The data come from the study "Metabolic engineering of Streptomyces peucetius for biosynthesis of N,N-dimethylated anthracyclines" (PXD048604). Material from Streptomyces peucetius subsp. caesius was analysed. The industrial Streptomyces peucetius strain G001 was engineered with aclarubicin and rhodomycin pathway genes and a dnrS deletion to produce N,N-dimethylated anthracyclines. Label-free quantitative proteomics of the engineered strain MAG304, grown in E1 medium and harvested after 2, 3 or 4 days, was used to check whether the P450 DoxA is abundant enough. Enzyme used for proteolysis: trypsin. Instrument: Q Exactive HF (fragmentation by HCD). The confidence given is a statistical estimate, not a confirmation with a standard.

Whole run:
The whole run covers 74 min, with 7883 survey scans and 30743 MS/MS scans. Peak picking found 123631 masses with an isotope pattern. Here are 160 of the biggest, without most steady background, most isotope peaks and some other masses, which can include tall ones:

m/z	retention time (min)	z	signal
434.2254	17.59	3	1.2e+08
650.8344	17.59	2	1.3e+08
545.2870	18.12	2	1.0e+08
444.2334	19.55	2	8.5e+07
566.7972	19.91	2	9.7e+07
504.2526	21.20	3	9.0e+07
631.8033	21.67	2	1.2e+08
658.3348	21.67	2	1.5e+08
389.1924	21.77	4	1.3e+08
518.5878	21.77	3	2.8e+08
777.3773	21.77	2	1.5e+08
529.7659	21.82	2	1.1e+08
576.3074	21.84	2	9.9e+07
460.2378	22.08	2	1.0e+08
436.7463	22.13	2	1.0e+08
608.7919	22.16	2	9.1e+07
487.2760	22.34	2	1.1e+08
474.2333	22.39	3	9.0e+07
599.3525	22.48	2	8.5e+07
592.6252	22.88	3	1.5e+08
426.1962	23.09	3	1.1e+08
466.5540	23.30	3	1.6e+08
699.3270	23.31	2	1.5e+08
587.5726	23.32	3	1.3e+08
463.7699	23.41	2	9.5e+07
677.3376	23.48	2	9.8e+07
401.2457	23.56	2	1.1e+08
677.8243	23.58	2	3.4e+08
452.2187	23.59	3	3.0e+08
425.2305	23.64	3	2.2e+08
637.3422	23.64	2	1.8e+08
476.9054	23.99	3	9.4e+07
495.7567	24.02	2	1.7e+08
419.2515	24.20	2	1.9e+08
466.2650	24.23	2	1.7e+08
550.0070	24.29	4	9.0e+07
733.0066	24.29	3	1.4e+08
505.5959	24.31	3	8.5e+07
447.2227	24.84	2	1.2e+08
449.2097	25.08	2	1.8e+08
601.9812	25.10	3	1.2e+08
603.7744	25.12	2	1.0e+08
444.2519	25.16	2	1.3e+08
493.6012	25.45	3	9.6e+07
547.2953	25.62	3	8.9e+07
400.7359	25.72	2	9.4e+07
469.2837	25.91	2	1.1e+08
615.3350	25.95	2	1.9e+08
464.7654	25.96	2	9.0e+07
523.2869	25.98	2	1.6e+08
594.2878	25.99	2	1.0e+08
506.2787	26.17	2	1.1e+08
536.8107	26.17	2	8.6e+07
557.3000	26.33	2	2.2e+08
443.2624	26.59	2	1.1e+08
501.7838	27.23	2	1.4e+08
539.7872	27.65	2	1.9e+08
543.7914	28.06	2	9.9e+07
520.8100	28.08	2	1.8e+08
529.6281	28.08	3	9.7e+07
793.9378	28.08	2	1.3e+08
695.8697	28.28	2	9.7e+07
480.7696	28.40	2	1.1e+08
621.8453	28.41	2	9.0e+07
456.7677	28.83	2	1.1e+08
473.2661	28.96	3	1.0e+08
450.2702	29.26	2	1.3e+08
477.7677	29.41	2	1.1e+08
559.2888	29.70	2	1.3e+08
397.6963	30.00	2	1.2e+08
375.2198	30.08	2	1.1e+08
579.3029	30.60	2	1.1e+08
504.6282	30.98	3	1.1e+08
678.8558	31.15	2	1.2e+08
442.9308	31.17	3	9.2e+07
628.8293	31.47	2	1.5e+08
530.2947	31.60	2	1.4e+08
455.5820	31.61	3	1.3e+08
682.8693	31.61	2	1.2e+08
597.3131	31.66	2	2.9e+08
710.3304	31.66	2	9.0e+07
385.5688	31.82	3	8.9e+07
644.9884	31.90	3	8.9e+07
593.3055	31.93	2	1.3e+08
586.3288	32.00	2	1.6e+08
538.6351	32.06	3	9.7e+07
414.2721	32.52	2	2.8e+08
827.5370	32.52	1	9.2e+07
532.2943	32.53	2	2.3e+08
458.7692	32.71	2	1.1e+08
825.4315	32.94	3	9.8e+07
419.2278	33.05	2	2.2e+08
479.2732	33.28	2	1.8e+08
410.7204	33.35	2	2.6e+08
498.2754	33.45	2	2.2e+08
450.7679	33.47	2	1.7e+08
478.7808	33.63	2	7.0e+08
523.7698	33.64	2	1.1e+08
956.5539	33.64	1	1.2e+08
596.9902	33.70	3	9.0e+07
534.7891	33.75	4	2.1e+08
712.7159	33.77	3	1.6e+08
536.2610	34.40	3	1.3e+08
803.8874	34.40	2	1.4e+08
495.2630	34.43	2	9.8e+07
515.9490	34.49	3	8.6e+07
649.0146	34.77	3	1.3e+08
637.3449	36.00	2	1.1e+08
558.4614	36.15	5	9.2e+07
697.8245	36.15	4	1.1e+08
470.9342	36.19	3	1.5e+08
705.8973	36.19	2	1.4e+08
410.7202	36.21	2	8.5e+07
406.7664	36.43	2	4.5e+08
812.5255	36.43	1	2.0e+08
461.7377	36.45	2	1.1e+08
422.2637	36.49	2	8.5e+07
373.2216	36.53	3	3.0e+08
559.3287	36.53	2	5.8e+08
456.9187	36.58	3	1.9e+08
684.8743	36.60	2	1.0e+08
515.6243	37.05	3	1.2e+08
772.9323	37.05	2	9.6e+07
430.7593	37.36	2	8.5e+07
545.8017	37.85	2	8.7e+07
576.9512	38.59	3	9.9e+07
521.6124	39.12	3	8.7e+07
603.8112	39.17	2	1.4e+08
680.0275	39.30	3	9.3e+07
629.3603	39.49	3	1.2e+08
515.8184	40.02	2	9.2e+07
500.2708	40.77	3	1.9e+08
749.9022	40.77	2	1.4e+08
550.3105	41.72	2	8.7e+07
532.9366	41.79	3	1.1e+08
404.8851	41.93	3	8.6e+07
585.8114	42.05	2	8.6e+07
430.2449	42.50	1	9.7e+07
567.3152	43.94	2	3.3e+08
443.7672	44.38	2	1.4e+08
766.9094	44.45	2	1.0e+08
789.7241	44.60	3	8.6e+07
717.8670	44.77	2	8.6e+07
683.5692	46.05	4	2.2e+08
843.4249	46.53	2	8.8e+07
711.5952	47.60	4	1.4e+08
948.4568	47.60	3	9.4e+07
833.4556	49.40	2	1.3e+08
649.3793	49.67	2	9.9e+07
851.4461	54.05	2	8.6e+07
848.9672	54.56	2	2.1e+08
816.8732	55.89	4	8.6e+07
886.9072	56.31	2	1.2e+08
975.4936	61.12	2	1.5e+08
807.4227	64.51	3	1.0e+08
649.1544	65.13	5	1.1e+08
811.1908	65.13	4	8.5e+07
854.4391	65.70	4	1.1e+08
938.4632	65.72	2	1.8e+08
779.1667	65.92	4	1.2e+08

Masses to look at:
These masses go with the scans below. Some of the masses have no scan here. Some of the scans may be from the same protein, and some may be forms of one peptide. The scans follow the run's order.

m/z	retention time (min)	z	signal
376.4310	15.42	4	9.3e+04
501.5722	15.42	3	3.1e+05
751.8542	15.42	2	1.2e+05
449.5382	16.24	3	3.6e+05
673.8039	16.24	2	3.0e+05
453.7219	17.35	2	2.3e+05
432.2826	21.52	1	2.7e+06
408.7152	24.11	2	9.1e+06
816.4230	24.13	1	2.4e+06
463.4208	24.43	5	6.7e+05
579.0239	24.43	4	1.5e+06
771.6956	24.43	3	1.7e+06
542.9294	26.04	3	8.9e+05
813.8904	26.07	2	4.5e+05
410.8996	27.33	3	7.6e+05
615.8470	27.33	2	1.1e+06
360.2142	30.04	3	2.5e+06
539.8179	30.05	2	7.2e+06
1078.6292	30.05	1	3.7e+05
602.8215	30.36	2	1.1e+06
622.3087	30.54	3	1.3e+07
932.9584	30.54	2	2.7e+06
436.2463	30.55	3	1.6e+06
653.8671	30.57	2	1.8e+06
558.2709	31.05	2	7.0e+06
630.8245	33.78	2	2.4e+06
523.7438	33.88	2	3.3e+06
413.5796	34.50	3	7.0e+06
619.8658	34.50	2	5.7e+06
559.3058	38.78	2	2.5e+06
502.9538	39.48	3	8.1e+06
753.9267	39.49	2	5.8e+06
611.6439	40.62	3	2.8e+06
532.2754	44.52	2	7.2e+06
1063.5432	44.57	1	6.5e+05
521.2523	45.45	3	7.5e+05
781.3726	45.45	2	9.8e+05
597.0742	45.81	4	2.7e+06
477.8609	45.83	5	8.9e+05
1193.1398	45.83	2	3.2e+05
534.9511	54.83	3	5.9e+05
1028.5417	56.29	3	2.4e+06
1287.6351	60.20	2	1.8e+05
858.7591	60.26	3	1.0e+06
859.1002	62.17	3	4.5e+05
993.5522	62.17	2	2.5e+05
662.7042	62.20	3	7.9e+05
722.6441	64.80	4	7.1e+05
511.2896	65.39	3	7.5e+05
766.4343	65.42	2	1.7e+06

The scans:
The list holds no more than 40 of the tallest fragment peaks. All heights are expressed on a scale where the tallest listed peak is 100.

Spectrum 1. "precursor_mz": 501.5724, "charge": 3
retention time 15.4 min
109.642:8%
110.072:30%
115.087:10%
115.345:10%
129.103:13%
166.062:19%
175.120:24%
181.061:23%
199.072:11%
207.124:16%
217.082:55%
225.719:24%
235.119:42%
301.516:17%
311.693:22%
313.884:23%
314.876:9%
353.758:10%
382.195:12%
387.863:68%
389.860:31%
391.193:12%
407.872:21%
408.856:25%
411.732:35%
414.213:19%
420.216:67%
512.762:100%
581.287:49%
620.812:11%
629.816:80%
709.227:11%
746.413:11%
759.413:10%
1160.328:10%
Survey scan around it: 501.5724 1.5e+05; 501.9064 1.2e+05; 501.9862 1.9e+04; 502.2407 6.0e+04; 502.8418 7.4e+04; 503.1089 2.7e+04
Peak assignments: y1 +R 175.12; y4^2+ +KYR 311.69; y6^2+ +AE 411.73; y8^2+ +SD 512.76; y9^2+ +H 581.29; y9^3+ 387.86; y10^2+ +P 629.82; y10^3+ 420.22; y10-H2O^2+ 620.81; a2 217.08; int(PH-CO) 207.12; int(PH) 235.12; imm. H 110.07
First choice: DEPHSDAEKYRR
Assignment confidence: 0.99

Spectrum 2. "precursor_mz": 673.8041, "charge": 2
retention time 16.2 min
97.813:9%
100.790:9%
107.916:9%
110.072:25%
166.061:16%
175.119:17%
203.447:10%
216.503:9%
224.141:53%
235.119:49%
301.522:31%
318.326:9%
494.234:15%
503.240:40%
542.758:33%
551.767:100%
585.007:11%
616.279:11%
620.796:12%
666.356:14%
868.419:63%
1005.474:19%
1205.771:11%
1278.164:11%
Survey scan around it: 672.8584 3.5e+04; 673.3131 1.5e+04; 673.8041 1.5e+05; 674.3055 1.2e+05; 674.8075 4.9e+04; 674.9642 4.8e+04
Compared with scan 1, the neutral mass is about 156.10 Da lighter. Shared peaks include that scan's y1. Shifted by that mass, divided by the ion's charge: that scan's y9^2+ to 503.24 (y8^2+ here), y10^2+ to 551.77 (y9^2+ here).
Peak assignments: y1 +R 175.12; y5 666.36; y7 +SD 868.42; y8 +H 1005.47; y8^2+ 503.24; y9^2+ +P 551.77; y8-H2O^2+ 494.23; y9-H2O^2+ 542.76; int(PH) 235.12; imm. H 110.07
First choice: DEPHSDAEKYR
Assignment confidence: 0.99

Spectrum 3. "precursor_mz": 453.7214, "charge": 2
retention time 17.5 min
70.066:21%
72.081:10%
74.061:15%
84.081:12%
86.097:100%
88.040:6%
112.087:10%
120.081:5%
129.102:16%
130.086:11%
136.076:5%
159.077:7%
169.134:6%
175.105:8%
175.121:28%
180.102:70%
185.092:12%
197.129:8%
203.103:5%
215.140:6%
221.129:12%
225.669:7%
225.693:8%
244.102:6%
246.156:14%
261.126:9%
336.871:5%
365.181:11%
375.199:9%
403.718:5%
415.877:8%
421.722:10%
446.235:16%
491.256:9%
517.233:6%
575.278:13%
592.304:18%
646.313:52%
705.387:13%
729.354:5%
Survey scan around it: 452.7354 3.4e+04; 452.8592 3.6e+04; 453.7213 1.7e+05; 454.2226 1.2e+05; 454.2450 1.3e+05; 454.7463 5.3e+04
Peak assignments: y1 +R 175.12; y3 +AE 375.20; y4 +A 446.24; y5 +E 575.28; y6 +A 646.31; b2 +IM(+15.99) 261.13; y7-CH4SO 729.35; b2-CH4SO 197.13; parent-CH4SO^2+ 421.72; imm. L/I 86.10; imm. R-NH3 112.09
First choice: IM(+15.99)AEAAER
Assignment confidence: 0.99

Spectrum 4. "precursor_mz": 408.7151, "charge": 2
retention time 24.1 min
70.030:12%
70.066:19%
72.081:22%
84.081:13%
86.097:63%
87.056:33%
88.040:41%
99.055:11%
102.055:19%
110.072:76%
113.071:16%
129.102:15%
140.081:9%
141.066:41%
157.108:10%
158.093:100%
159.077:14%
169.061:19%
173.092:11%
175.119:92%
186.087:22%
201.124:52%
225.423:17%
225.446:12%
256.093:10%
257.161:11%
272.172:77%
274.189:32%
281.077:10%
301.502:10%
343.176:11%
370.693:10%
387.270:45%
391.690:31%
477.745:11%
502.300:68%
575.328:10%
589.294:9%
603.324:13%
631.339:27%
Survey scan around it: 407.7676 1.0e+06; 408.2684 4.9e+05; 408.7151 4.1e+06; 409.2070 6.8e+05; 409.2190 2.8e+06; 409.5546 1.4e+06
Peak assignments: y1 +R 175.12; y2 +V 274.19; y3 +L 387.27; y4 +D 502.30; y5 +E 631.34; b2 +NA 186.09; y1-H2O 157.11; y2-NH3 257.16; y6-NH3^2+ 343.18; b2-NH3 169.06; a1 87.06; a2 158.09; imm. V 72.08; imm. L/I 86.10; imm. D 88.04; imm. E 102.06
First choice: NAEDLVR
Assignment confidence: 0.99

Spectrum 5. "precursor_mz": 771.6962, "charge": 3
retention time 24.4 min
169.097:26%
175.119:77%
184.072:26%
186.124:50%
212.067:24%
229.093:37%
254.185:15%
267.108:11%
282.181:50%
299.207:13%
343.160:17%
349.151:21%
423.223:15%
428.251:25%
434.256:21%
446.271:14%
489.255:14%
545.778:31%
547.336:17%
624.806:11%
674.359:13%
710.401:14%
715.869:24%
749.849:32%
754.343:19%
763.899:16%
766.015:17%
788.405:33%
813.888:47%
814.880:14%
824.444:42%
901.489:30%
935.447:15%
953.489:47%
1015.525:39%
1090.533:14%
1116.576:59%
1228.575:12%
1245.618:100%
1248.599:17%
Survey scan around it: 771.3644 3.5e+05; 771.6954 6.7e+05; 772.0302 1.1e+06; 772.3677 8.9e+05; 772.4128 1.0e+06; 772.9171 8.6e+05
Peak assignments: y1 +R 175.12; y3 +MK 434.26; y4 +L 547.34; y5 +Y 710.40; y6 +N 824.44; y7 +E 953.49; y8 +H 1090.53; y8^2+ 545.78; y10 +GT 1248.60; y10^2+ 624.81; y12^2+ +SY 749.85; y14^2+ +GA 813.89; b2 +NN 229.09; b2-NH3 212.07; parent-NH3^3+ 766.02; int(KG) 186.12; int(HE) 267.11
First choice: NNTDNKGASYGTHENYLMKR
Assignment confidence: 0.99

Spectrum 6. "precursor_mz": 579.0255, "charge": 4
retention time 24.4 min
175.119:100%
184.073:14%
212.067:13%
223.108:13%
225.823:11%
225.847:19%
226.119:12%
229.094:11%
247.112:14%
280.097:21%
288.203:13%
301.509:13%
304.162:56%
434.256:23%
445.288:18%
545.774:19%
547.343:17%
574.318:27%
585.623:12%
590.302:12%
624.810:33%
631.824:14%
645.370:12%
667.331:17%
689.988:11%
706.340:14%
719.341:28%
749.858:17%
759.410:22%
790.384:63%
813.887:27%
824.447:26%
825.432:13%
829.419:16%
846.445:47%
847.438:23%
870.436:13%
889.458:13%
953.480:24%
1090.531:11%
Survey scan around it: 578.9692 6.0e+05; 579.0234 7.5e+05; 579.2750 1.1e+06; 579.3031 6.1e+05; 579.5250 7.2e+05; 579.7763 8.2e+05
Same neutral mass as scan 5, at another charge and at about the same time. The peaks in common include that scan's y4, y6, y7, y8, y8^2+, y10^2+, y12^2+ and y14^2+.
Peak assignments: y1 +R 175.12; y3 +MK 434.26; y4 +L 547.34; y6 +NY 824.45; y7 +E 953.48; y8 +H 1090.53; y8^2+ 545.77; y10^2+ +GT 624.81; y11^2+ +Y 706.34; y12^2+ +S 749.86; y14^2+ +GA 813.89; y15^3+ +K 585.62; b2 +NN 229.09; b2-NH3 212.07
First choice: NNTDNKGASYGTHENYLMKR
Assignment confidence: 0.99

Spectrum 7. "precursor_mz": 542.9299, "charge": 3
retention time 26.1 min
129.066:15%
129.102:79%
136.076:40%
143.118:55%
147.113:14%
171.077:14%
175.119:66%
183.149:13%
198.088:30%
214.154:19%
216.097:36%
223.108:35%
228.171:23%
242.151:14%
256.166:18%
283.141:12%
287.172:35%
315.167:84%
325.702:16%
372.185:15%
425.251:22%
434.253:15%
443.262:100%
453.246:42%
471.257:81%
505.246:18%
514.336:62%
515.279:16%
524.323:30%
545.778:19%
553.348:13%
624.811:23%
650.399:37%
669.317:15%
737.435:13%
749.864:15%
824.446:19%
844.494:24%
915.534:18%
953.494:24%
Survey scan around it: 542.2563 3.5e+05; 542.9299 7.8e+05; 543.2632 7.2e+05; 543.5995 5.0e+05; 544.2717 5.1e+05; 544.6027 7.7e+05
Against scan 5, this peptide measures about 686.30 Da lighter. Shared peaks include that scan's y1, y3, y6, y7, y8^2+, y10^2+ and y12^2+.
Peak assignments: y1 +R 175.12; y3 +MK 434.25; y6 +NYL 824.45; y7 +E 953.49; y8^2+ +H 545.78; y10^2+ +GT 624.81; y12^2+ +SY 749.86; b2 +GA 129.07; b3 +S 216.10; b3-H2O 198.09; imm. Y 136.08
First choice: GASYGTHENYLMKR
Assignment confidence: 0.99

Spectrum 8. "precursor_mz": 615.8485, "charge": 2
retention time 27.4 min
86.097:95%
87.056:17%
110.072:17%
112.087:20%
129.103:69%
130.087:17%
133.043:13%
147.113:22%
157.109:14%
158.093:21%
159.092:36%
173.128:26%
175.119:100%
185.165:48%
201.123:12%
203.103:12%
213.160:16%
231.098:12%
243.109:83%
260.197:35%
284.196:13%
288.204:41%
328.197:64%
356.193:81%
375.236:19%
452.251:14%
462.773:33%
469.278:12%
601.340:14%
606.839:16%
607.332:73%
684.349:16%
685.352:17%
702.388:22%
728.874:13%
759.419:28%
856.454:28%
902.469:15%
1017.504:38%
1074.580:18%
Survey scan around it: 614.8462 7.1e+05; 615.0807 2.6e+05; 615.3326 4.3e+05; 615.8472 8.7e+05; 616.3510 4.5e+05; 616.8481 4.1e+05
Peak assignments: y1 +R 175.12; y3 +VT 375.24; y10 1074.58; b8 856.45; y1-H2O 157.11; y1-NH3 158.09; parent-H2O^2+ 606.84; parent-NH3^2+ 607.33; imm. R-NH3 112.09
First choice: RGVVEVSEVTR
Assignment confidence: 0.90

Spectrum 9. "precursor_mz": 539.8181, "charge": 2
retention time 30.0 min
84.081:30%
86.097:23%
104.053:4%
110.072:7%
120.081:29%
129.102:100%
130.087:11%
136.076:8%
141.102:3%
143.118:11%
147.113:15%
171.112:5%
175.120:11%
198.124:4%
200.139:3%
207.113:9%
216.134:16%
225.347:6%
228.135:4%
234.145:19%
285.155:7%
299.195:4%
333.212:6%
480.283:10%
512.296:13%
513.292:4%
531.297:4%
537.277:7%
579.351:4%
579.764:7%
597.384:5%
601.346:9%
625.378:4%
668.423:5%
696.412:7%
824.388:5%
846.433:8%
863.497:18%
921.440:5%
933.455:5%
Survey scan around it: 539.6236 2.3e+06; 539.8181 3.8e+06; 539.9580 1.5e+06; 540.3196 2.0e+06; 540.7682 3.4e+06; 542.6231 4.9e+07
Peak assignments: y1 +K 147.11; y2 +S 234.15; y3 +V 333.21; y4 +F 480.28; y5 +V 579.35; y8 +GNL 863.50; b2 +SK 216.13; y1-H2O 129.10; y1-NH3 130.09; b2-H2O 198.12; int(GNL) 285.16; imm. K-NH3 84.08; imm. L/I 86.10; imm. F 120.08
First choice: SKGNLVFVSK
Assignment confidence: 0.99

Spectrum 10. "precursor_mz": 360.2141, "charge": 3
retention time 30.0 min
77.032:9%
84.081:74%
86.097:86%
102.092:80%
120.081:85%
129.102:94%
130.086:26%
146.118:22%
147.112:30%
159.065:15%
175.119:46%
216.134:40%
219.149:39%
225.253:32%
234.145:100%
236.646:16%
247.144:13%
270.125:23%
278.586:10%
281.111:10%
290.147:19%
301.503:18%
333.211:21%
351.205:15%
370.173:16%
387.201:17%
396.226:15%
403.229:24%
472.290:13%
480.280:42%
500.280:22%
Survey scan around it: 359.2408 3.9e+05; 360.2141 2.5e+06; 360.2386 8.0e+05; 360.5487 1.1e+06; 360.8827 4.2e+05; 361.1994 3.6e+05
The same neutral mass as scan 9, at another charge and at about the same time. The peaks in common include scan 9's b2, y1, y2, y3 and y4.
Peak assignments: y1 +K 147.11; y2 +S 234.15; y3 +V 333.21; y4 +F 480.28; b2 +SK 216.13; b4 +GN 387.20; b5 +L 500.28; y1-H2O 129.10; y1-NH3 130.09; b4-NH3 370.17; a5 472.29; int(VF-CO) 219.15; int(VF) 247.14; imm. K-NH3 84.08; imm. L/I 86.10; imm. F 120.08
First choice: SKGNLVFVSK
Assignment confidence: 0.99

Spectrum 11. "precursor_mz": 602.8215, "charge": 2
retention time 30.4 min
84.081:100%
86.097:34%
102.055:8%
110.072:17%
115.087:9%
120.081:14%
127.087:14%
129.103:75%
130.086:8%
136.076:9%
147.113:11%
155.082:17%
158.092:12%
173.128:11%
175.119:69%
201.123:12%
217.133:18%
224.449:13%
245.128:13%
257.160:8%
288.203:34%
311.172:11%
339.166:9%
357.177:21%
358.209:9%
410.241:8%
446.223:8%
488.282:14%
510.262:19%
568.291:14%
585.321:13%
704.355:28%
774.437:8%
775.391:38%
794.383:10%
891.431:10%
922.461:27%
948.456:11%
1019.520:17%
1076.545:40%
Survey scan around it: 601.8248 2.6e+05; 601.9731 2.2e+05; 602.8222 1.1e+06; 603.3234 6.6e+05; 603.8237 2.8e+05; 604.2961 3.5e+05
Peak assignments: y1 +R 175.12; y2 +L 288.20; y4 +AE 488.28; y6 +SE 704.36; y7 +A 775.39; y8 +F 922.46; y9 +P 1019.52; y9^2+ 510.26; y10 +G 1076.55; y1-NH3 158.09; int(GP-CO) 127.09; int(GP) 155.08; int(PF-CO) 217.13; int(PF) 245.13; imm. K-NH3 84.08; imm. L/I 86.10; imm. E 102.06; imm. F 120.08
First choice: KGPFASEAELR
Assignment confidence: 0.99
Further peaks fit a co-eluting peptide: VGVGPGSIC(+57.02)TTR/2 at m/z 602.31, with b5 410.24; y7 794.38; y8 891.43; y9 948.46

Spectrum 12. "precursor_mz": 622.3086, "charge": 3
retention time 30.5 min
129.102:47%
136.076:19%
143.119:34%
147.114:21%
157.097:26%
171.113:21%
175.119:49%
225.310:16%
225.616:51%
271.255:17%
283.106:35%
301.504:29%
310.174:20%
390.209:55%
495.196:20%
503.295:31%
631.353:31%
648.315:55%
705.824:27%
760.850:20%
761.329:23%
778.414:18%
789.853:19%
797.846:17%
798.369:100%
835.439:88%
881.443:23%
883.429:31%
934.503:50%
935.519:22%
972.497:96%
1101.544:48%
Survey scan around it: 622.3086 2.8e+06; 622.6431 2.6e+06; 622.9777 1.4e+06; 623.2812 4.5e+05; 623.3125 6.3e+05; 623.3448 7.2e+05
Peak assignments: y1 +R 175.12; y3 +SQ 390.21; y4 +L 503.30; y5 +Q 631.35; y6 +F 778.41; y7 +G 835.44; y8 +H 972.50; y9 +E 1101.54; y11^2+ +GH 648.32; y12^2+ +D 705.82; y14^2+ +GQ 798.37; y16^2+ +GI 883.43; b2 +VG 157.10; y13-H2O^2+ 760.85; y14-NH3^2+ 789.85; a2 129.10; int(GI-CO) 143.12; int(GI) 171.11
First choice: VGIGQDGHEHGFQLSQR
Assignment confidence: 0.50
Lower-ranked matches: VGIGQDGHEHGFQISQR (0.50)

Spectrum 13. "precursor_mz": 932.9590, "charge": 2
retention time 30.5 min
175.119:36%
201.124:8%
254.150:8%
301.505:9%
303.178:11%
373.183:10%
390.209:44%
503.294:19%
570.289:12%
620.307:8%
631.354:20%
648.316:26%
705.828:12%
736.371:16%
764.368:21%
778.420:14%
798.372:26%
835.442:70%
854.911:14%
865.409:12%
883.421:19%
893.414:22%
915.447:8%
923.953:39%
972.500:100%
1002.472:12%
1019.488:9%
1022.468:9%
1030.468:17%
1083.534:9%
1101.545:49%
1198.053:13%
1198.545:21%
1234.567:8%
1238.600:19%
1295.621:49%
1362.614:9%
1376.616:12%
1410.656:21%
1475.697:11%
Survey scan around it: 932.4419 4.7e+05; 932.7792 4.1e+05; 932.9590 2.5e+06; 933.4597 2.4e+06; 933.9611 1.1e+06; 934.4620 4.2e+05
Peak assignments: y1 +R 175.12; y2 +Q 303.18; y3 +S 390.21; y4 +L 503.29; y5 +Q 631.35; y6 +F 778.42; y7 +G 835.44; y8 +H 972.50; y9 +E 1101.55; y10 +H 1238.60; y11 +G 1295.62; y11^2+ 648.32; y12 +D 1410.66; y12^2+ 705.83; y14^2+ +GQ 798.37; y15^2+ +I 854.91; y16^2+ +G 883.42; b6 570.29; b8 +GH 764.37; b9 +E 893.41; b10 +H 1030.47; b12 +GF 1234.57; b13 +Q 1362.61; b14 +L 1475.70; y3-NH3 373.18; y9-H2O 1083.53; a8 736.37; a10 1002.47; parent-H2O^2+ 923.95; int(LS) 201.12
First choice: VGIGQDGHEHGFQLSQR
Assignment confidence: 0.50
Lower-ranked matches: VGIGQDGHEHGFQISQR (0.50)

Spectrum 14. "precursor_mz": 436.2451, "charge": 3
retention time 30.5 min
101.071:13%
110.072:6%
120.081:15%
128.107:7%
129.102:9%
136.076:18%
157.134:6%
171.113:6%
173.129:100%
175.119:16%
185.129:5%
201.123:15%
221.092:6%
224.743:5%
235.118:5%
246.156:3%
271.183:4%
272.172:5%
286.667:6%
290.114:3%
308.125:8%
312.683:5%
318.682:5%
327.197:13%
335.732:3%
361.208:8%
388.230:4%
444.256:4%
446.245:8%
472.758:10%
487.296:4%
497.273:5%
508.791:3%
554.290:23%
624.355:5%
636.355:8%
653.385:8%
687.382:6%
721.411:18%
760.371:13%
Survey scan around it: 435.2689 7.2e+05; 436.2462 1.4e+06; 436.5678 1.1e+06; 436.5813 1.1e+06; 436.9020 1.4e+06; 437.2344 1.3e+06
Peak assignments: y1 +R 175.12; y3 +VN 388.23; y4 +V 487.30; y5 +H 624.36; y5^2+ 312.68; y6 +P 721.41; y6^2+ 361.21; b2 +SL 201.12; a2 173.13; int(LG) 171.11; int(PH) 235.12; imm. Q 101.07; imm. H 110.07
First choice: SLLGSQPHVVNR
Assignment confidence: 0.99

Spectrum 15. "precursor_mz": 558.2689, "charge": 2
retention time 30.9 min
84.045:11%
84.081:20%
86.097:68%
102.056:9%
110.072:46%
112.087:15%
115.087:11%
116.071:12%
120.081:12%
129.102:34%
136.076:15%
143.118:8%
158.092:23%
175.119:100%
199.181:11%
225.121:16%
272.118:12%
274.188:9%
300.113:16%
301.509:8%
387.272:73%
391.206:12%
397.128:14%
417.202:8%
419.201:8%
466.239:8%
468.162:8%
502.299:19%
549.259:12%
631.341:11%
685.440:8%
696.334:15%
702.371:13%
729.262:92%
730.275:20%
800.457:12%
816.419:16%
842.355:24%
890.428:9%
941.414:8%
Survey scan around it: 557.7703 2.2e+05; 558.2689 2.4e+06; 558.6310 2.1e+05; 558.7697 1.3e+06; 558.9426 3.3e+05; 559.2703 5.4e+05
Relative to scan 4, the neutral mass is about 299.11 Da heavier. Shared peaks include that scan's y1, y2, y3, y4 and y5.
Peak assignments: y1 +R 175.12; y2 +V 274.19; y3 +L 387.27; y4 +D 502.30; y5 +E 631.34; y7 +NA 816.42; b2 +C(+39.99)R 300.11; b6 729.26; b8 +LV 941.41; y1-NH3 158.09; b3-NH3 397.13; b4-NH3 468.16; a2 272.12; parent-H2O^2+ 549.26; imm. E-H2O 84.05; imm. L/I 86.10; imm. E 102.06; imm. R-NH3 112.09
First choice: C(+39.99)RNAEDLVR
Assignment confidence: 0.75

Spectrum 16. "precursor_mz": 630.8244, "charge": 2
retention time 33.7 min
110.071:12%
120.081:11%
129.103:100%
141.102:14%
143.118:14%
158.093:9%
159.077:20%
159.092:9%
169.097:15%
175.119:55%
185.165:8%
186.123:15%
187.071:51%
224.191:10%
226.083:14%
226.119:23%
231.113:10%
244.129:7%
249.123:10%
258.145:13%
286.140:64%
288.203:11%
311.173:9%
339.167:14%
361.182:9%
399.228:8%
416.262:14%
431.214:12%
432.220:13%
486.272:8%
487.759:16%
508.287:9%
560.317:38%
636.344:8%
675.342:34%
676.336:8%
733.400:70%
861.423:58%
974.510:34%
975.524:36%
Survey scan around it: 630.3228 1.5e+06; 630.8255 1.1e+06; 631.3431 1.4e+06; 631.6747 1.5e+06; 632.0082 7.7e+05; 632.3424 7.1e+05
Peak assignments: y1 +R 175.12; y3 +GE 361.18; y4 +A 432.22; y5 +K 560.32; y6 +D 675.34; y7 +W 861.42; y7^2+ 431.21; y8 +L 974.51; y8^2+ 487.76; b2 +DA 187.07; b3 +V 286.14; b4 +L 399.23; y1-NH3 158.09; a2 159.08; a3 258.15; int(DK) 244.13; imm. W 159.09
First choice: DAVLWDKAGER as its M+1 isotope
Assignment confidence: 0.99

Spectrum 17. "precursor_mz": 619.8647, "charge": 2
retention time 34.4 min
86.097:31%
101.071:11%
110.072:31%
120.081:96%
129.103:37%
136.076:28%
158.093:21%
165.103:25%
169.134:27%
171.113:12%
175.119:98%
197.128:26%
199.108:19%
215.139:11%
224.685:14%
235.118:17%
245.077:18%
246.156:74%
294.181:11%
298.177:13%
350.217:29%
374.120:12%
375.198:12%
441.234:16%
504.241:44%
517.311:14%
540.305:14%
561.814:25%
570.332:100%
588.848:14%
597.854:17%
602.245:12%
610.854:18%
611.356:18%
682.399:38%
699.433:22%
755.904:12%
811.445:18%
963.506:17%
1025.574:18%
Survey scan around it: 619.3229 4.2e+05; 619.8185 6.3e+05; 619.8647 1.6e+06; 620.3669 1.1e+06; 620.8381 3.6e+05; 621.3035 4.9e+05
Peak assignments: y1 +R 175.12; y6 699.43; y6^2+ 350.22; y10^2+ 570.33; b2 +VP 197.13; b3 +T 298.18; b5 +LE 540.31; y1-NH3 158.09; y6-NH3 682.40; y7-NH3 811.45; y9-NH3 1025.57; y10-NH3^2+ 561.81; a2 169.13; parent-H2O^2+ 610.85; parent-NH3^2+ 611.36; int(PT-CO) 171.11; int(PT) 199.11; int(TL) 215.14; int(PTLE) 441.23; imm. L/I 86.10
First choice: VPTLEPLRGTR
Assignment confidence: 0.99

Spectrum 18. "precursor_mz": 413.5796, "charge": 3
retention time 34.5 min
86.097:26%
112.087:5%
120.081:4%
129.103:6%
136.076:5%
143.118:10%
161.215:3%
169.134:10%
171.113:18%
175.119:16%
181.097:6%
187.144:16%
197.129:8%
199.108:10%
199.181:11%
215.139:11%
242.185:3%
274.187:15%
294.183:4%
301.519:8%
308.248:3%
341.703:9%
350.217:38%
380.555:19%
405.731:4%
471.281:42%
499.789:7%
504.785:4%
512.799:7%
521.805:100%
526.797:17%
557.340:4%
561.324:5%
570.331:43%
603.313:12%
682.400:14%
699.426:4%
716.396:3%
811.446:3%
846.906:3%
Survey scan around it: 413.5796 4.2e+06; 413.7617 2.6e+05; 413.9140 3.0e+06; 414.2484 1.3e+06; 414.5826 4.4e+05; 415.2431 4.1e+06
Same neutral mass as scan 17, in a different charge state and at about the same time. Recurring here: scan 17's b2, y1, y6, y6^2+ and y10^2+.
Peak assignments: y1 +R 175.12; y6 699.43; y6^2+ 350.22; y8^2+ +LE 471.28; y9^2+ +T 521.81; y10^2+ +P 570.33; y10^3+ 380.56; b2 +VP 197.13; y6-NH3 682.40; y6-NH3^2+ 341.70; y7-NH3 811.45; y7-H2O^2+ 405.73; y9-H2O^2+ 512.80; y10-H2O^2+ 561.32; a2 169.13; int(PT-CO) 171.11; int(PT-H2O) 181.10; int(TL-CO) 187.14; int(PT) 199.11; int(TL) 215.14; imm. L/I 86.10; imm. R-NH3 112.09
First choice: VPTLEPLRGTR
Assignment confidence: 0.99

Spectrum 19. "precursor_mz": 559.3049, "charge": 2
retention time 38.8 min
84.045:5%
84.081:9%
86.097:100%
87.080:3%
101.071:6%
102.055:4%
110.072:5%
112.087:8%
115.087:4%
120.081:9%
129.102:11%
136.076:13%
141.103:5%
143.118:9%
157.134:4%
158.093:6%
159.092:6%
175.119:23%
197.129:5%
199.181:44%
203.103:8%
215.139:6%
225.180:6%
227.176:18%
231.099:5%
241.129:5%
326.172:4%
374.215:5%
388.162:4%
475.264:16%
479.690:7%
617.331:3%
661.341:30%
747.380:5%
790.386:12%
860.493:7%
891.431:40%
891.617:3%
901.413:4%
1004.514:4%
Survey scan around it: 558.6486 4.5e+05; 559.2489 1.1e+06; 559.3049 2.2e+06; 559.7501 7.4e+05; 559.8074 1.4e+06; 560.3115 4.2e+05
Peak assignments: y1 +R 175.12; y3 +QA 374.22; y4 +T 475.26; y5 +W 661.34; y6 +E 790.39; y7 +T 891.43; y8 +L 1004.51; b2 +IL 227.18; y1-NH3 158.09; a2 199.18; int(LT-H2O) 197.13; int(TE-CO) 203.10; int(LT) 215.14; int(TE) 231.10; imm. E-H2O 84.05; imm. L/I 86.10; imm. Q 101.07; imm. E 102.06; imm. R-NH3 112.09; imm. W 159.09
First choice: ILTEWTQAR
Assignment confidence: 0.99

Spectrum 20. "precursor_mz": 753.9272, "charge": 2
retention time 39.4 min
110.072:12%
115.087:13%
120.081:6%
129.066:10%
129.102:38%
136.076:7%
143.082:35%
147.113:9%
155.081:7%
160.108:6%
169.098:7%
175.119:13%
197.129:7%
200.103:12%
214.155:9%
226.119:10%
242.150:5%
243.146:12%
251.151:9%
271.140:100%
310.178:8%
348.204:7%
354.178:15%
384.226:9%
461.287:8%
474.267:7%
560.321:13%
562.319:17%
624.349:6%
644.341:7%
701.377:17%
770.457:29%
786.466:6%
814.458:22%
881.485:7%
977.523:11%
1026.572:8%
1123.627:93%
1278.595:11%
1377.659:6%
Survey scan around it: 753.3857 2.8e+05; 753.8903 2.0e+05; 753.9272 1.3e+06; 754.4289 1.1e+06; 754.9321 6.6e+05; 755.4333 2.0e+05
Peak assignments: y1 +K 147.11; y2 +Y 310.18; y4 +HL 560.32; y6 +PI 770.46; y9 +GAQ 1026.57; y10 +P 1123.63; y10^2+ 562.32; b2 +AA 143.08; b3 +Q 271.14; b4 +L 384.23; y1-H2O 129.10; y7-NH3 881.49; a2 115.09; a3 243.15; int(GA) 129.07; int(PG) 155.08; int(AQ) 200.10; int(QL-CO) 214.16; int(QP) 226.12; int(QL) 242.15; int(IH) 251.15; int(PIH) 348.20; int(PGAQ) 354.18; int(PIHL) 461.29; int(PIHLY) 624.35; imm. H 110.07; imm. Y 136.08
First choice: AAQLPGAQPIHLYK
Assignment confidence: 0.99

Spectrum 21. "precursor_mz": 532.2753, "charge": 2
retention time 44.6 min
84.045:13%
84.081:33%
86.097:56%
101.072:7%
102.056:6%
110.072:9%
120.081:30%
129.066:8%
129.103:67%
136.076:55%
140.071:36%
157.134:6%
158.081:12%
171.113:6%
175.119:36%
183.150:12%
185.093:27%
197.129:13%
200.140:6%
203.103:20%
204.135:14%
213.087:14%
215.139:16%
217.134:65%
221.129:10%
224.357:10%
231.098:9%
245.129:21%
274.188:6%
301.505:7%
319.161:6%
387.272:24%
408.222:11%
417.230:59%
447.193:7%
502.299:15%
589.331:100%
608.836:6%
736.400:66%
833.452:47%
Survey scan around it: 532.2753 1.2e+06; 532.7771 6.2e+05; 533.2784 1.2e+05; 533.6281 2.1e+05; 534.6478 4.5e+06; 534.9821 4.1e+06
Peak assignments: y1 +R 175.12; y2 +V 274.19; y3 +I 387.27; y4 +D 502.30; y5 +S 589.33; y6 +F 736.40; y7 +P 833.45; y7^2+ 417.23; b2 +ET 231.10; y7-H2O^2+ 408.22; b2-H2O 213.09; a1 102.06; a2 203.10; int(PF-CO) 217.13; int(PF) 245.13; imm. E-H2O 84.05; imm. L/I 86.10; imm. F 120.08
First choice: ETPFSDIVR
Assignment confidence: 0.99

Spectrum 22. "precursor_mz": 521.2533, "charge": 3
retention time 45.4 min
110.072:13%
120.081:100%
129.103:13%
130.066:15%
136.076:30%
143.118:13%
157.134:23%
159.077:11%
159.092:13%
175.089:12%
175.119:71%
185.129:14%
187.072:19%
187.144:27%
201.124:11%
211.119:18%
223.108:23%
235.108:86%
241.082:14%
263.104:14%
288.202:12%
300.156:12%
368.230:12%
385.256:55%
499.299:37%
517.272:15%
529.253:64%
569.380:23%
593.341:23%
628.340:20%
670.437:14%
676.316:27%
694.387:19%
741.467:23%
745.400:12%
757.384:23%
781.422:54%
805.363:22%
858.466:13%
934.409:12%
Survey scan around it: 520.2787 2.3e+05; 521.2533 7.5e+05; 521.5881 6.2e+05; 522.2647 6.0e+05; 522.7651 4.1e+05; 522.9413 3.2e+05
Peak assignments: y1 +R 175.12; y2 +L 288.20; y3 +P 385.26; y4 +N 499.30; y5 +E 628.34; y6 +E 757.38; b4 529.25; b5 +F 676.32; b6 +E 805.36; b7 +E 934.41; y3-NH3 368.23; b2-NH3 211.12; int(DF-CO) 235.11; int(DF) 263.10; imm. F 120.08; imm. W 159.09
First choice: ARWDFEEENPLR
Assignment confidence: 0.99

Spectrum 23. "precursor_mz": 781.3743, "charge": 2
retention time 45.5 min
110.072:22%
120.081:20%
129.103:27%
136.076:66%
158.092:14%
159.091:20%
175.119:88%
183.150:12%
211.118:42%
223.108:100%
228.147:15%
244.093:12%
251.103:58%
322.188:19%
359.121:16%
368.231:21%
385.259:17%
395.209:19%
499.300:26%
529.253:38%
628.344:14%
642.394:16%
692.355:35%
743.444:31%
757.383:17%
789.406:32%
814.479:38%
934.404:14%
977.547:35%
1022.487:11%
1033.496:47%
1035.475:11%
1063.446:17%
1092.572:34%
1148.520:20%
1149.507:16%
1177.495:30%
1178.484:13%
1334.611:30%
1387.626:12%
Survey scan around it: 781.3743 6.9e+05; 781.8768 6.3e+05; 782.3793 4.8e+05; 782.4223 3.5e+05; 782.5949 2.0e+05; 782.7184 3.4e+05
The same neutral mass as scan 22, in a different charge state and at about the same time. Recurring here: scan 22's b4, b7, y1, y3, y4, y5 and y6.
Peak assignments: y1 +R 175.12; y3 +PL 385.26; y4 +N 499.30; y5 +E 628.34; y6 +E 757.38; y8 +FE 1033.50; y9 +D 1148.52; y10 +W 1334.61; b2 +AR 228.15; b4 +WD 529.25; b7 +FEE 934.40; b8 +E 1063.45; b9 +N 1177.50; b11 +PL 1387.63; y1-NH3 158.09; y3-NH3 368.23; b2-NH3 211.12; int(EN) 244.09; imm. F 120.08; imm. W 159.09
First choice: ARWDFEEENPLR
Assignment confidence: 0.99

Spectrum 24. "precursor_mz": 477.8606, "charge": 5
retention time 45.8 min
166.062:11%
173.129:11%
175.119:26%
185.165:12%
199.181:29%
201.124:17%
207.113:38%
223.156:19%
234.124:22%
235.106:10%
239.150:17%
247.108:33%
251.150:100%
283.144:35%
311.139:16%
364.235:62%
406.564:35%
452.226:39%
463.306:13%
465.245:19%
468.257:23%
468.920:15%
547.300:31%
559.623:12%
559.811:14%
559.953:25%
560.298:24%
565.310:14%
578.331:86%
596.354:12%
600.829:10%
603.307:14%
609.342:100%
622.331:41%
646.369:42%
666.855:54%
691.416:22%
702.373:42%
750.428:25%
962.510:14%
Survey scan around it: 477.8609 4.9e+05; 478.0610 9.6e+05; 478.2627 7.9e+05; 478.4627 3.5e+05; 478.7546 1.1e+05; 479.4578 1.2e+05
Peak assignments: y1 +R 175.12; y3 +YN 452.23; y4 +L 565.31; y5 +G 622.33; y6 +K 750.43; y8 +PD 962.51; y9^2+ +R 559.81; y10^2+ +V 609.34; y10^3+ 406.56; y11^2+ +D 666.86; y12^2+ +A 702.37; b2 +LH 251.15; b3 +L 364.24; b4 +V 463.31; b5 +D 578.33; b6 +L 691.42; y4-H2O 547.30; y10-NH3^2+ 600.83; a2 223.16; int(HLVD) 465.25; int(DVRP) 468.26
First choice: LHLVDLQYADVRPDKGLYNR
Assignment confidence: 0.99

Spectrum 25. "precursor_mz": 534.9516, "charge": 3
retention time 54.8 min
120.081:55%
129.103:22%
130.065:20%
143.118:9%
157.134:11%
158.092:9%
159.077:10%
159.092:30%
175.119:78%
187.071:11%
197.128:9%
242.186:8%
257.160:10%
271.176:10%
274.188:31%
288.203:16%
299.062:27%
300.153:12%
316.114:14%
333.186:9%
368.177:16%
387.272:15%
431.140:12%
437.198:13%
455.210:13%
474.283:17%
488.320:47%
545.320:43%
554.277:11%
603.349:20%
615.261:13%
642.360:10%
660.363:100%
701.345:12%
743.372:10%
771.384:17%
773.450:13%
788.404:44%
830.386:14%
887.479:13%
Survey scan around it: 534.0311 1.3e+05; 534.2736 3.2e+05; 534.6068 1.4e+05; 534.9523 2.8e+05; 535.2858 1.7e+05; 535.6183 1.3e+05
Peak assignments: y1 +R 175.12; y2 +V 274.19; y3 +L 387.27; y4 +T 488.32; y5 +D 603.35; y6 +G 660.36; y7 +L 773.45; b3 +MVH 368.18; b4 +S 455.21; b5 +V 554.28; b6 +F 701.35; b7 +E 830.39; y1-NH3 158.09; y2-NH3 257.16; y6-H2O 642.36; b4-H2O 437.20; int(ELG) 300.15; imm. F 120.08
First choice: MVHSVFELGDTLVR
Assignment confidence: 0.99

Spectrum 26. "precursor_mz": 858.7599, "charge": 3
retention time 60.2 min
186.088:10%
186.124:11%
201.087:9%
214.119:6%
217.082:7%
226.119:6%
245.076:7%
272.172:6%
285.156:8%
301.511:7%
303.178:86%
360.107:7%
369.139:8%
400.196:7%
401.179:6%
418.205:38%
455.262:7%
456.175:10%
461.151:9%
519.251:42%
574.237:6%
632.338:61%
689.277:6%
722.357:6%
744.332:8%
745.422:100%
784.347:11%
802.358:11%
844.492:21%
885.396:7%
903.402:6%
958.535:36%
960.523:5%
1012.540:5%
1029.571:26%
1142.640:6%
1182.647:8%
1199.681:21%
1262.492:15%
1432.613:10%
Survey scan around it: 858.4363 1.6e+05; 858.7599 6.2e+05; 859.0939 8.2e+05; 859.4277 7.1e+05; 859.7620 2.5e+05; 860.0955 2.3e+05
Peak assignments: y3 +GAR 303.18; y4 +N(+0.98) 418.21; y5 +T 519.25; y6 +L 632.34; y7 +I 745.42; y8 +V 844.49; y9 +N 958.54; y10 +A 1029.57; y11 +L 1142.64; y12 +G 1199.68; b2 +EA 201.09; b7 689.28; b8 +L 802.36; b9 +T 903.40; b12 +DED 1262.49; b14 +IG 1432.61; y4-H2O 400.20; y4-NH3 401.18; y10-NH3 1012.54; y12-NH3 1182.65; b4-H2O 369.14; b5-H2O 456.18; b8-H2O 784.35; b9-H2O 885.40; int(AN) 186.09; int(NV-CO) 186.12; int(NV) 214.12; int(TD) 217.08; int(DE) 245.08; int(ANV) 285.16; int(DED) 360.11; int(TDED) 461.15
First choice: EAADSSQLTDEDIGLANVILTN(+0.98)GAR
Assignment confidence: 0.98

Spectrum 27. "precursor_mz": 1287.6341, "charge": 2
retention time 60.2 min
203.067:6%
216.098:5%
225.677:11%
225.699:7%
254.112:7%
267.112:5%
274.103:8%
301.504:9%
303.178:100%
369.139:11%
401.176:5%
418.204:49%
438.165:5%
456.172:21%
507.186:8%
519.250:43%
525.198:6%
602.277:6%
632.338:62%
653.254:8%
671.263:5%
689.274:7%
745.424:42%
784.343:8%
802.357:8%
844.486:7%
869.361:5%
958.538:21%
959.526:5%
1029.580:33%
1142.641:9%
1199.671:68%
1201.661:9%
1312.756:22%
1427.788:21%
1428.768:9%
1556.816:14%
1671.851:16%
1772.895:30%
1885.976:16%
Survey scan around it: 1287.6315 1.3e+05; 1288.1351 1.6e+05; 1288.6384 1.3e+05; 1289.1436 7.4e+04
Same neutral mass as scan 26, at another charge and at about the same time. Shared peaks include that scan's y5, y6, y7, y8, y9, y10, y11 and y12.
Peak assignments: y3 +GAR 303.18; y4 +N(+0.98) 418.20; y5 +T 519.25; y6 +L 632.34; y7 +I 745.42; y8 +V 844.49; y9 +N 958.54; y10 +A 1029.58; y11 +L 1142.64; y12 +G 1199.67; y13 +I 1312.76; y14 +D 1427.79; y15 +E 1556.82; y16 +D 1671.85; y17 +T 1772.90; y18 +L 1885.98; b7 689.27; b8 +L 802.36; y4-NH3 401.18; b3-H2O 254.11; b4-H2O 369.14; b5-H2O 456.17; b7-H2O 671.26; b8-H2O 784.34; int(DS) 203.07; int(SQ) 216.10; int(ADS) 274.10
First choice: EAADSSQLTDEDIGLANVILTN(+0.98)GAR
Assignment confidence: 0.99

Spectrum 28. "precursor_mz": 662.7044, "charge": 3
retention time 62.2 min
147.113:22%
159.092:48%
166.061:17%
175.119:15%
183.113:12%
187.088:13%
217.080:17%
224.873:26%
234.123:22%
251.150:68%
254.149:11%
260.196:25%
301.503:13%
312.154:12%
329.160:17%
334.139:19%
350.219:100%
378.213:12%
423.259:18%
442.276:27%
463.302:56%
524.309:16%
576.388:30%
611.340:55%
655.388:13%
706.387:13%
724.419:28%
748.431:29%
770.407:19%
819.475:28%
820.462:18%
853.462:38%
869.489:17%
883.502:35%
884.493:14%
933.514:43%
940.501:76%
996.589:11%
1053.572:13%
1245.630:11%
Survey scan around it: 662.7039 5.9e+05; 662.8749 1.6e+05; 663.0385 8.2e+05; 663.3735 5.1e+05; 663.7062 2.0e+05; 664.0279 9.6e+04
Peak assignments: y1 +K 147.11; y2 +L 260.20; y3 +Y 423.26; y4 +T 524.31; y5 +S 611.34; y6 +I 724.42; y7 +E 853.46; y8 +S 940.50; y9 +L 1053.57; b2 +LH 251.15; b3 +V 350.22; b4 +I 463.30; b5 +I 576.39; b7 +GD 748.43; b8 +A 819.48; b9 +N 933.51; y4-NH3^2+ 254.15; b12-NH3 1245.63; int(SE) 217.08
First choice: LHVIIGDANLSEISTYLK
Assignment confidence: 0.99
Further peaks fit a co-eluting peptide: AAWLLDNVPGLR/2 at m/z 662.87, with y1 175.12; b3 329.16; y4 442.28; y6 655.39; y8 883.50; y9 996.59

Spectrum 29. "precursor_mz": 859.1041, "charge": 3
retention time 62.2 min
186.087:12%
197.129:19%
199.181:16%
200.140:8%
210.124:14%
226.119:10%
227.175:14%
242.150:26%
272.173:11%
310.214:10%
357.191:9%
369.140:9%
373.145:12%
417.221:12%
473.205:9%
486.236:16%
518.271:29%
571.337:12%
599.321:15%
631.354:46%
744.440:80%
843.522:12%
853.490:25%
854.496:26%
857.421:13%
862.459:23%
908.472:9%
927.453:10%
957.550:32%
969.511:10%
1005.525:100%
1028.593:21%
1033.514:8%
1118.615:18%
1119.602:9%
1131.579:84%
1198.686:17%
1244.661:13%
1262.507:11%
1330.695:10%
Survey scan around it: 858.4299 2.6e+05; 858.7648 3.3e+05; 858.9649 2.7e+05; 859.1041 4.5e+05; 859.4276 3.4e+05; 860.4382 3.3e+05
Peak assignments: y4 417.22; y5 +T 518.27; y6 +L 631.35; y7 +I 744.44; y9 +NV 957.55; y10 +A 1028.59; y11^2+ +L 571.34; y12 +G 1198.69; b12 1262.51; b4-H2O 369.14; int(GLA) 242.15
First choice: EAADSSQLTDEDIGLANVILTNGAR as its M+2 isotope
Assignment confidence: 0.90

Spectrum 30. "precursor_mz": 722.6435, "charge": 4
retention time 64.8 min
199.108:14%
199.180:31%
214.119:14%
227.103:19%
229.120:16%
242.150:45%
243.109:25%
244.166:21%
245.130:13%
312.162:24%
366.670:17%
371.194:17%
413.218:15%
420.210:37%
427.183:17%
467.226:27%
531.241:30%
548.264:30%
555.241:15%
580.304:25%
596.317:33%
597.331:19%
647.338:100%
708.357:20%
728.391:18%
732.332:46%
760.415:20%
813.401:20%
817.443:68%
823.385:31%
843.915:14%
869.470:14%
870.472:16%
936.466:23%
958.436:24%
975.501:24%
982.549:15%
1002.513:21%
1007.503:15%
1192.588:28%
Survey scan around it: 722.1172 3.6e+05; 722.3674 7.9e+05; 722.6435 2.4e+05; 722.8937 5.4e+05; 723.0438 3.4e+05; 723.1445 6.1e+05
Peak assignments: y4 420.21; y5 +Q 548.26; y6 +V 647.34; y7 +I 760.42; y8 +G 817.44; y10 +GQ 1002.51; b3 +VAA 242.15; b9 869.47; b10 +I 982.55; y5-NH3 531.24; int(GQG) 243.11; int(AAVE) 371.19
First choice: VAAVEAAKEILEKGDTLFGQGIVQGSEK
Assignment confidence: 0.90

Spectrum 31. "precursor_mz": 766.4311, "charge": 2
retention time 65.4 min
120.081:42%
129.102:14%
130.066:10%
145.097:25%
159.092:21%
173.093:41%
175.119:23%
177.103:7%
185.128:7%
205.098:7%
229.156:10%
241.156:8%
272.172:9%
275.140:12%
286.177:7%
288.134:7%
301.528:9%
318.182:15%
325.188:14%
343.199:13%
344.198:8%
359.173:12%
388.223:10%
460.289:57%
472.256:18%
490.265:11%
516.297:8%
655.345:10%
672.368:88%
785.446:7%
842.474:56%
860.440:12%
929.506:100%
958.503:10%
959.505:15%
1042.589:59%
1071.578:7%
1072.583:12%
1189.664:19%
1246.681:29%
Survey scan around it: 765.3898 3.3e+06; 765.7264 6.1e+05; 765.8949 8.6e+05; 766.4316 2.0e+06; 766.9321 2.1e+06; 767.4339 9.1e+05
Peak assignments: y1 +R 175.12; y4 +ALT 460.29; y6 +PD 672.37; y7 +I 785.45; y8 +G 842.47; y9 +S 929.51; y10 +L 1042.59; y11 +F 1189.66; y12 +G 1246.68; b2 +TA 173.09; b3 +L 286.18; b4 +G 343.20; b5 +F 490.27; y6-NH3 655.35; b4-H2O 325.19; b5-H2O 472.26; a2 145.10; int(GF-CO) 177.10; int(AL) 185.13; int(GF) 205.10; int(LGF) 318.18; imm. F 120.08
First choice: TALGFLSGIPDALTR
Assignment confidence: 0.99

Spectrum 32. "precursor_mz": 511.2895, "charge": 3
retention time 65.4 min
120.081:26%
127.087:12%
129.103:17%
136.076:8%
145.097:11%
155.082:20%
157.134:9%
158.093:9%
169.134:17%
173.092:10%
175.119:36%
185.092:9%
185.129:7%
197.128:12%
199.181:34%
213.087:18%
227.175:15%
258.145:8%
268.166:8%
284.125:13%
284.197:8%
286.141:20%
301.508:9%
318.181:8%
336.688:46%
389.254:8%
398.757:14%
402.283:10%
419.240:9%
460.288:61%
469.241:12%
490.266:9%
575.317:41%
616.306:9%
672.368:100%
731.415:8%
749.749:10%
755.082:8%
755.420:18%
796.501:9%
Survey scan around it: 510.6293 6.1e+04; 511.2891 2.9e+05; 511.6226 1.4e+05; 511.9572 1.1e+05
Same neutral mass as scan 31, at another charge and at about the same time. Shared peaks include that scan's b2, b5, y1, y4 and y6.
Peak assignments: y1 +R 175.12; y3 +LT 389.25; y4 +A 460.29; y5 +D 575.32; y6 +P 672.37; y6^2+ 336.69; b2 +TA 173.09; b5 +LGF 490.27; y1-NH3 158.09; b2-H2O 155.08; b3-H2O 268.17; a2 145.10; int(AL-CO) 157.13; int(PD-CO) 185.09; int(AL) 185.13; int(PD) 213.09; int(LSG) 258.15; int(PDA) 284.13; int(LGF) 318.18; imm. F 120.08
First choice: TALGFLSGIPDALTR
Assignment confidence: 0.99

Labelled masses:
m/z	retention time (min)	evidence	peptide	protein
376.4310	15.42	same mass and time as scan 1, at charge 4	DEPHSDAEKYRR	dop
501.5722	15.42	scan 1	DEPHSDAEKYRR	dop
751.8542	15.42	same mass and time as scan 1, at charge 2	DEPHSDAEKYRR	dop
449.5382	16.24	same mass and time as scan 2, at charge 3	DEPHSDAEKYR	dop
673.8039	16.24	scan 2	DEPHSDAEKYR	dop
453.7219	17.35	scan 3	IM(+15.99)AEAAER	dop
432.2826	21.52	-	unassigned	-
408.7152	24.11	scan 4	NAEDLVR	dop
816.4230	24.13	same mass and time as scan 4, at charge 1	NAEDLVR	dop
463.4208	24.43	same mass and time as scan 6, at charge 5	NNTDNKGASYGTHENYLMKR	dop
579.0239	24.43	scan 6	NNTDNKGASYGTHENYLMKR	dop
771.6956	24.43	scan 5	NNTDNKGASYGTHENYLMKR	dop
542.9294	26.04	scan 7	GASYGTHENYLMKR	dop
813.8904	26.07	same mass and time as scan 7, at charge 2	GASYGTHENYLMKR	dop
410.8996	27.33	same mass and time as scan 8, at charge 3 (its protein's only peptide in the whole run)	RGVVEVSEVTR	Uncharacterized protein (A0ABY6I2D6) (rests on one peptide)
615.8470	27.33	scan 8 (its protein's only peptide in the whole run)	RGVVEVSEVTR	Uncharacterized protein (A0ABY6I2D6) (rests on one peptide)
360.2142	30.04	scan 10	SKGNLVFVSK	-
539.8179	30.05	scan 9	SKGNLVFVSK	-
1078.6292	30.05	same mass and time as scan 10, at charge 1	SKGNLVFVSK	-
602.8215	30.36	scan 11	KGPFASEAELR	Hemolysin family protein (A0ABY6I4Y9)
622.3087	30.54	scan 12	VGIGQDGHEHGFQLSQR (I or L uncertain)	dop
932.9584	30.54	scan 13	VGIGQDGHEHGFQLSQR (I or L uncertain)	dop
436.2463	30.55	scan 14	SLLGSQPHVVNR	-
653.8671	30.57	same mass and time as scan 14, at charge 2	SLLGSQPHVVNR	-
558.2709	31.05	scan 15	C(+39.99)RNAEDLVR (uncertain)	dop, if the peptide is right
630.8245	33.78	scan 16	DAVLWDKAGER as its M+1 isotope	dop
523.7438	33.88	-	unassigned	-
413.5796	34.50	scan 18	VPTLEPLRGTR	dop
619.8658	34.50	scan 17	VPTLEPLRGTR	dop
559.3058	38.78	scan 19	ILTEWTQAR	-
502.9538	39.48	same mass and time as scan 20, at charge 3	AAQLPGAQPIHLYK	dop
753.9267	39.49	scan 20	AAQLPGAQPIHLYK	dop
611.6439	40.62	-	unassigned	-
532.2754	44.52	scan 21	ETPFSDIVR	dop
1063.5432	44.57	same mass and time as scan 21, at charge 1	ETPFSDIVR	dop
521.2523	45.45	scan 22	ARWDFEEENPLR	dop
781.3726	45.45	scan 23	ARWDFEEENPLR	dop
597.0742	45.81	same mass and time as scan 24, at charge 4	LHLVDLQYADVRPDKGLYNR	dop
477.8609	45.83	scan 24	LHLVDLQYADVRPDKGLYNR	dop
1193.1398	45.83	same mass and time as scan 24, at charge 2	LHLVDLQYADVRPDKGLYNR	dop
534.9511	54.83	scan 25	MVHSVFELGDTLVR	Hemolysin family protein (A0ABY6I4Y9)
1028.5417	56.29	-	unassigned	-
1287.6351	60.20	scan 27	EAADSSQLTDEDIGLANVILTN(+0.98)GAR	dop
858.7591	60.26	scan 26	EAADSSQLTDEDIGLANVILTN(+0.98)GAR	dop
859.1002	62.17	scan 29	EAADSSQLTDEDIGLANVILTNGAR as its M+2 isotope	dop
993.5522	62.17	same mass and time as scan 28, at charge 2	LHVIIGDANLSEISTYLK	dop
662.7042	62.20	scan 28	LHVIIGDANLSEISTYLK	dop
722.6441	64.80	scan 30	VAAVEAAKEILEKGDTLFGQGIVQGSEK	-
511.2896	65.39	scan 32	TALGFLSGIPDALTR	-
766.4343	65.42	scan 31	TALGFLSGIPDALTR	-

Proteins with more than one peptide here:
- Scans 1, 2, 3, 4, 5, 6, 7, 12, 13, 16, 17, 18, 20, 21, 22, 23, 24, 26, 27, 28 and 29: 15 peptides of Depupylase/deamidase Dop (dop, A0ABY6IHC8). These scans cover residues 40-51, 61-85, 105-166, 184-200, 223-252, 381-400, 464-474 and 486-492 of its 497 residues. Scan 15 may belong here too.
- Scans 11 and 25: 2 peptides of Hemolysin family protein (OGH68_11505, A0ABY6I4Y9). These scans cover residues 159-169 and 188-201 of its 434 residues.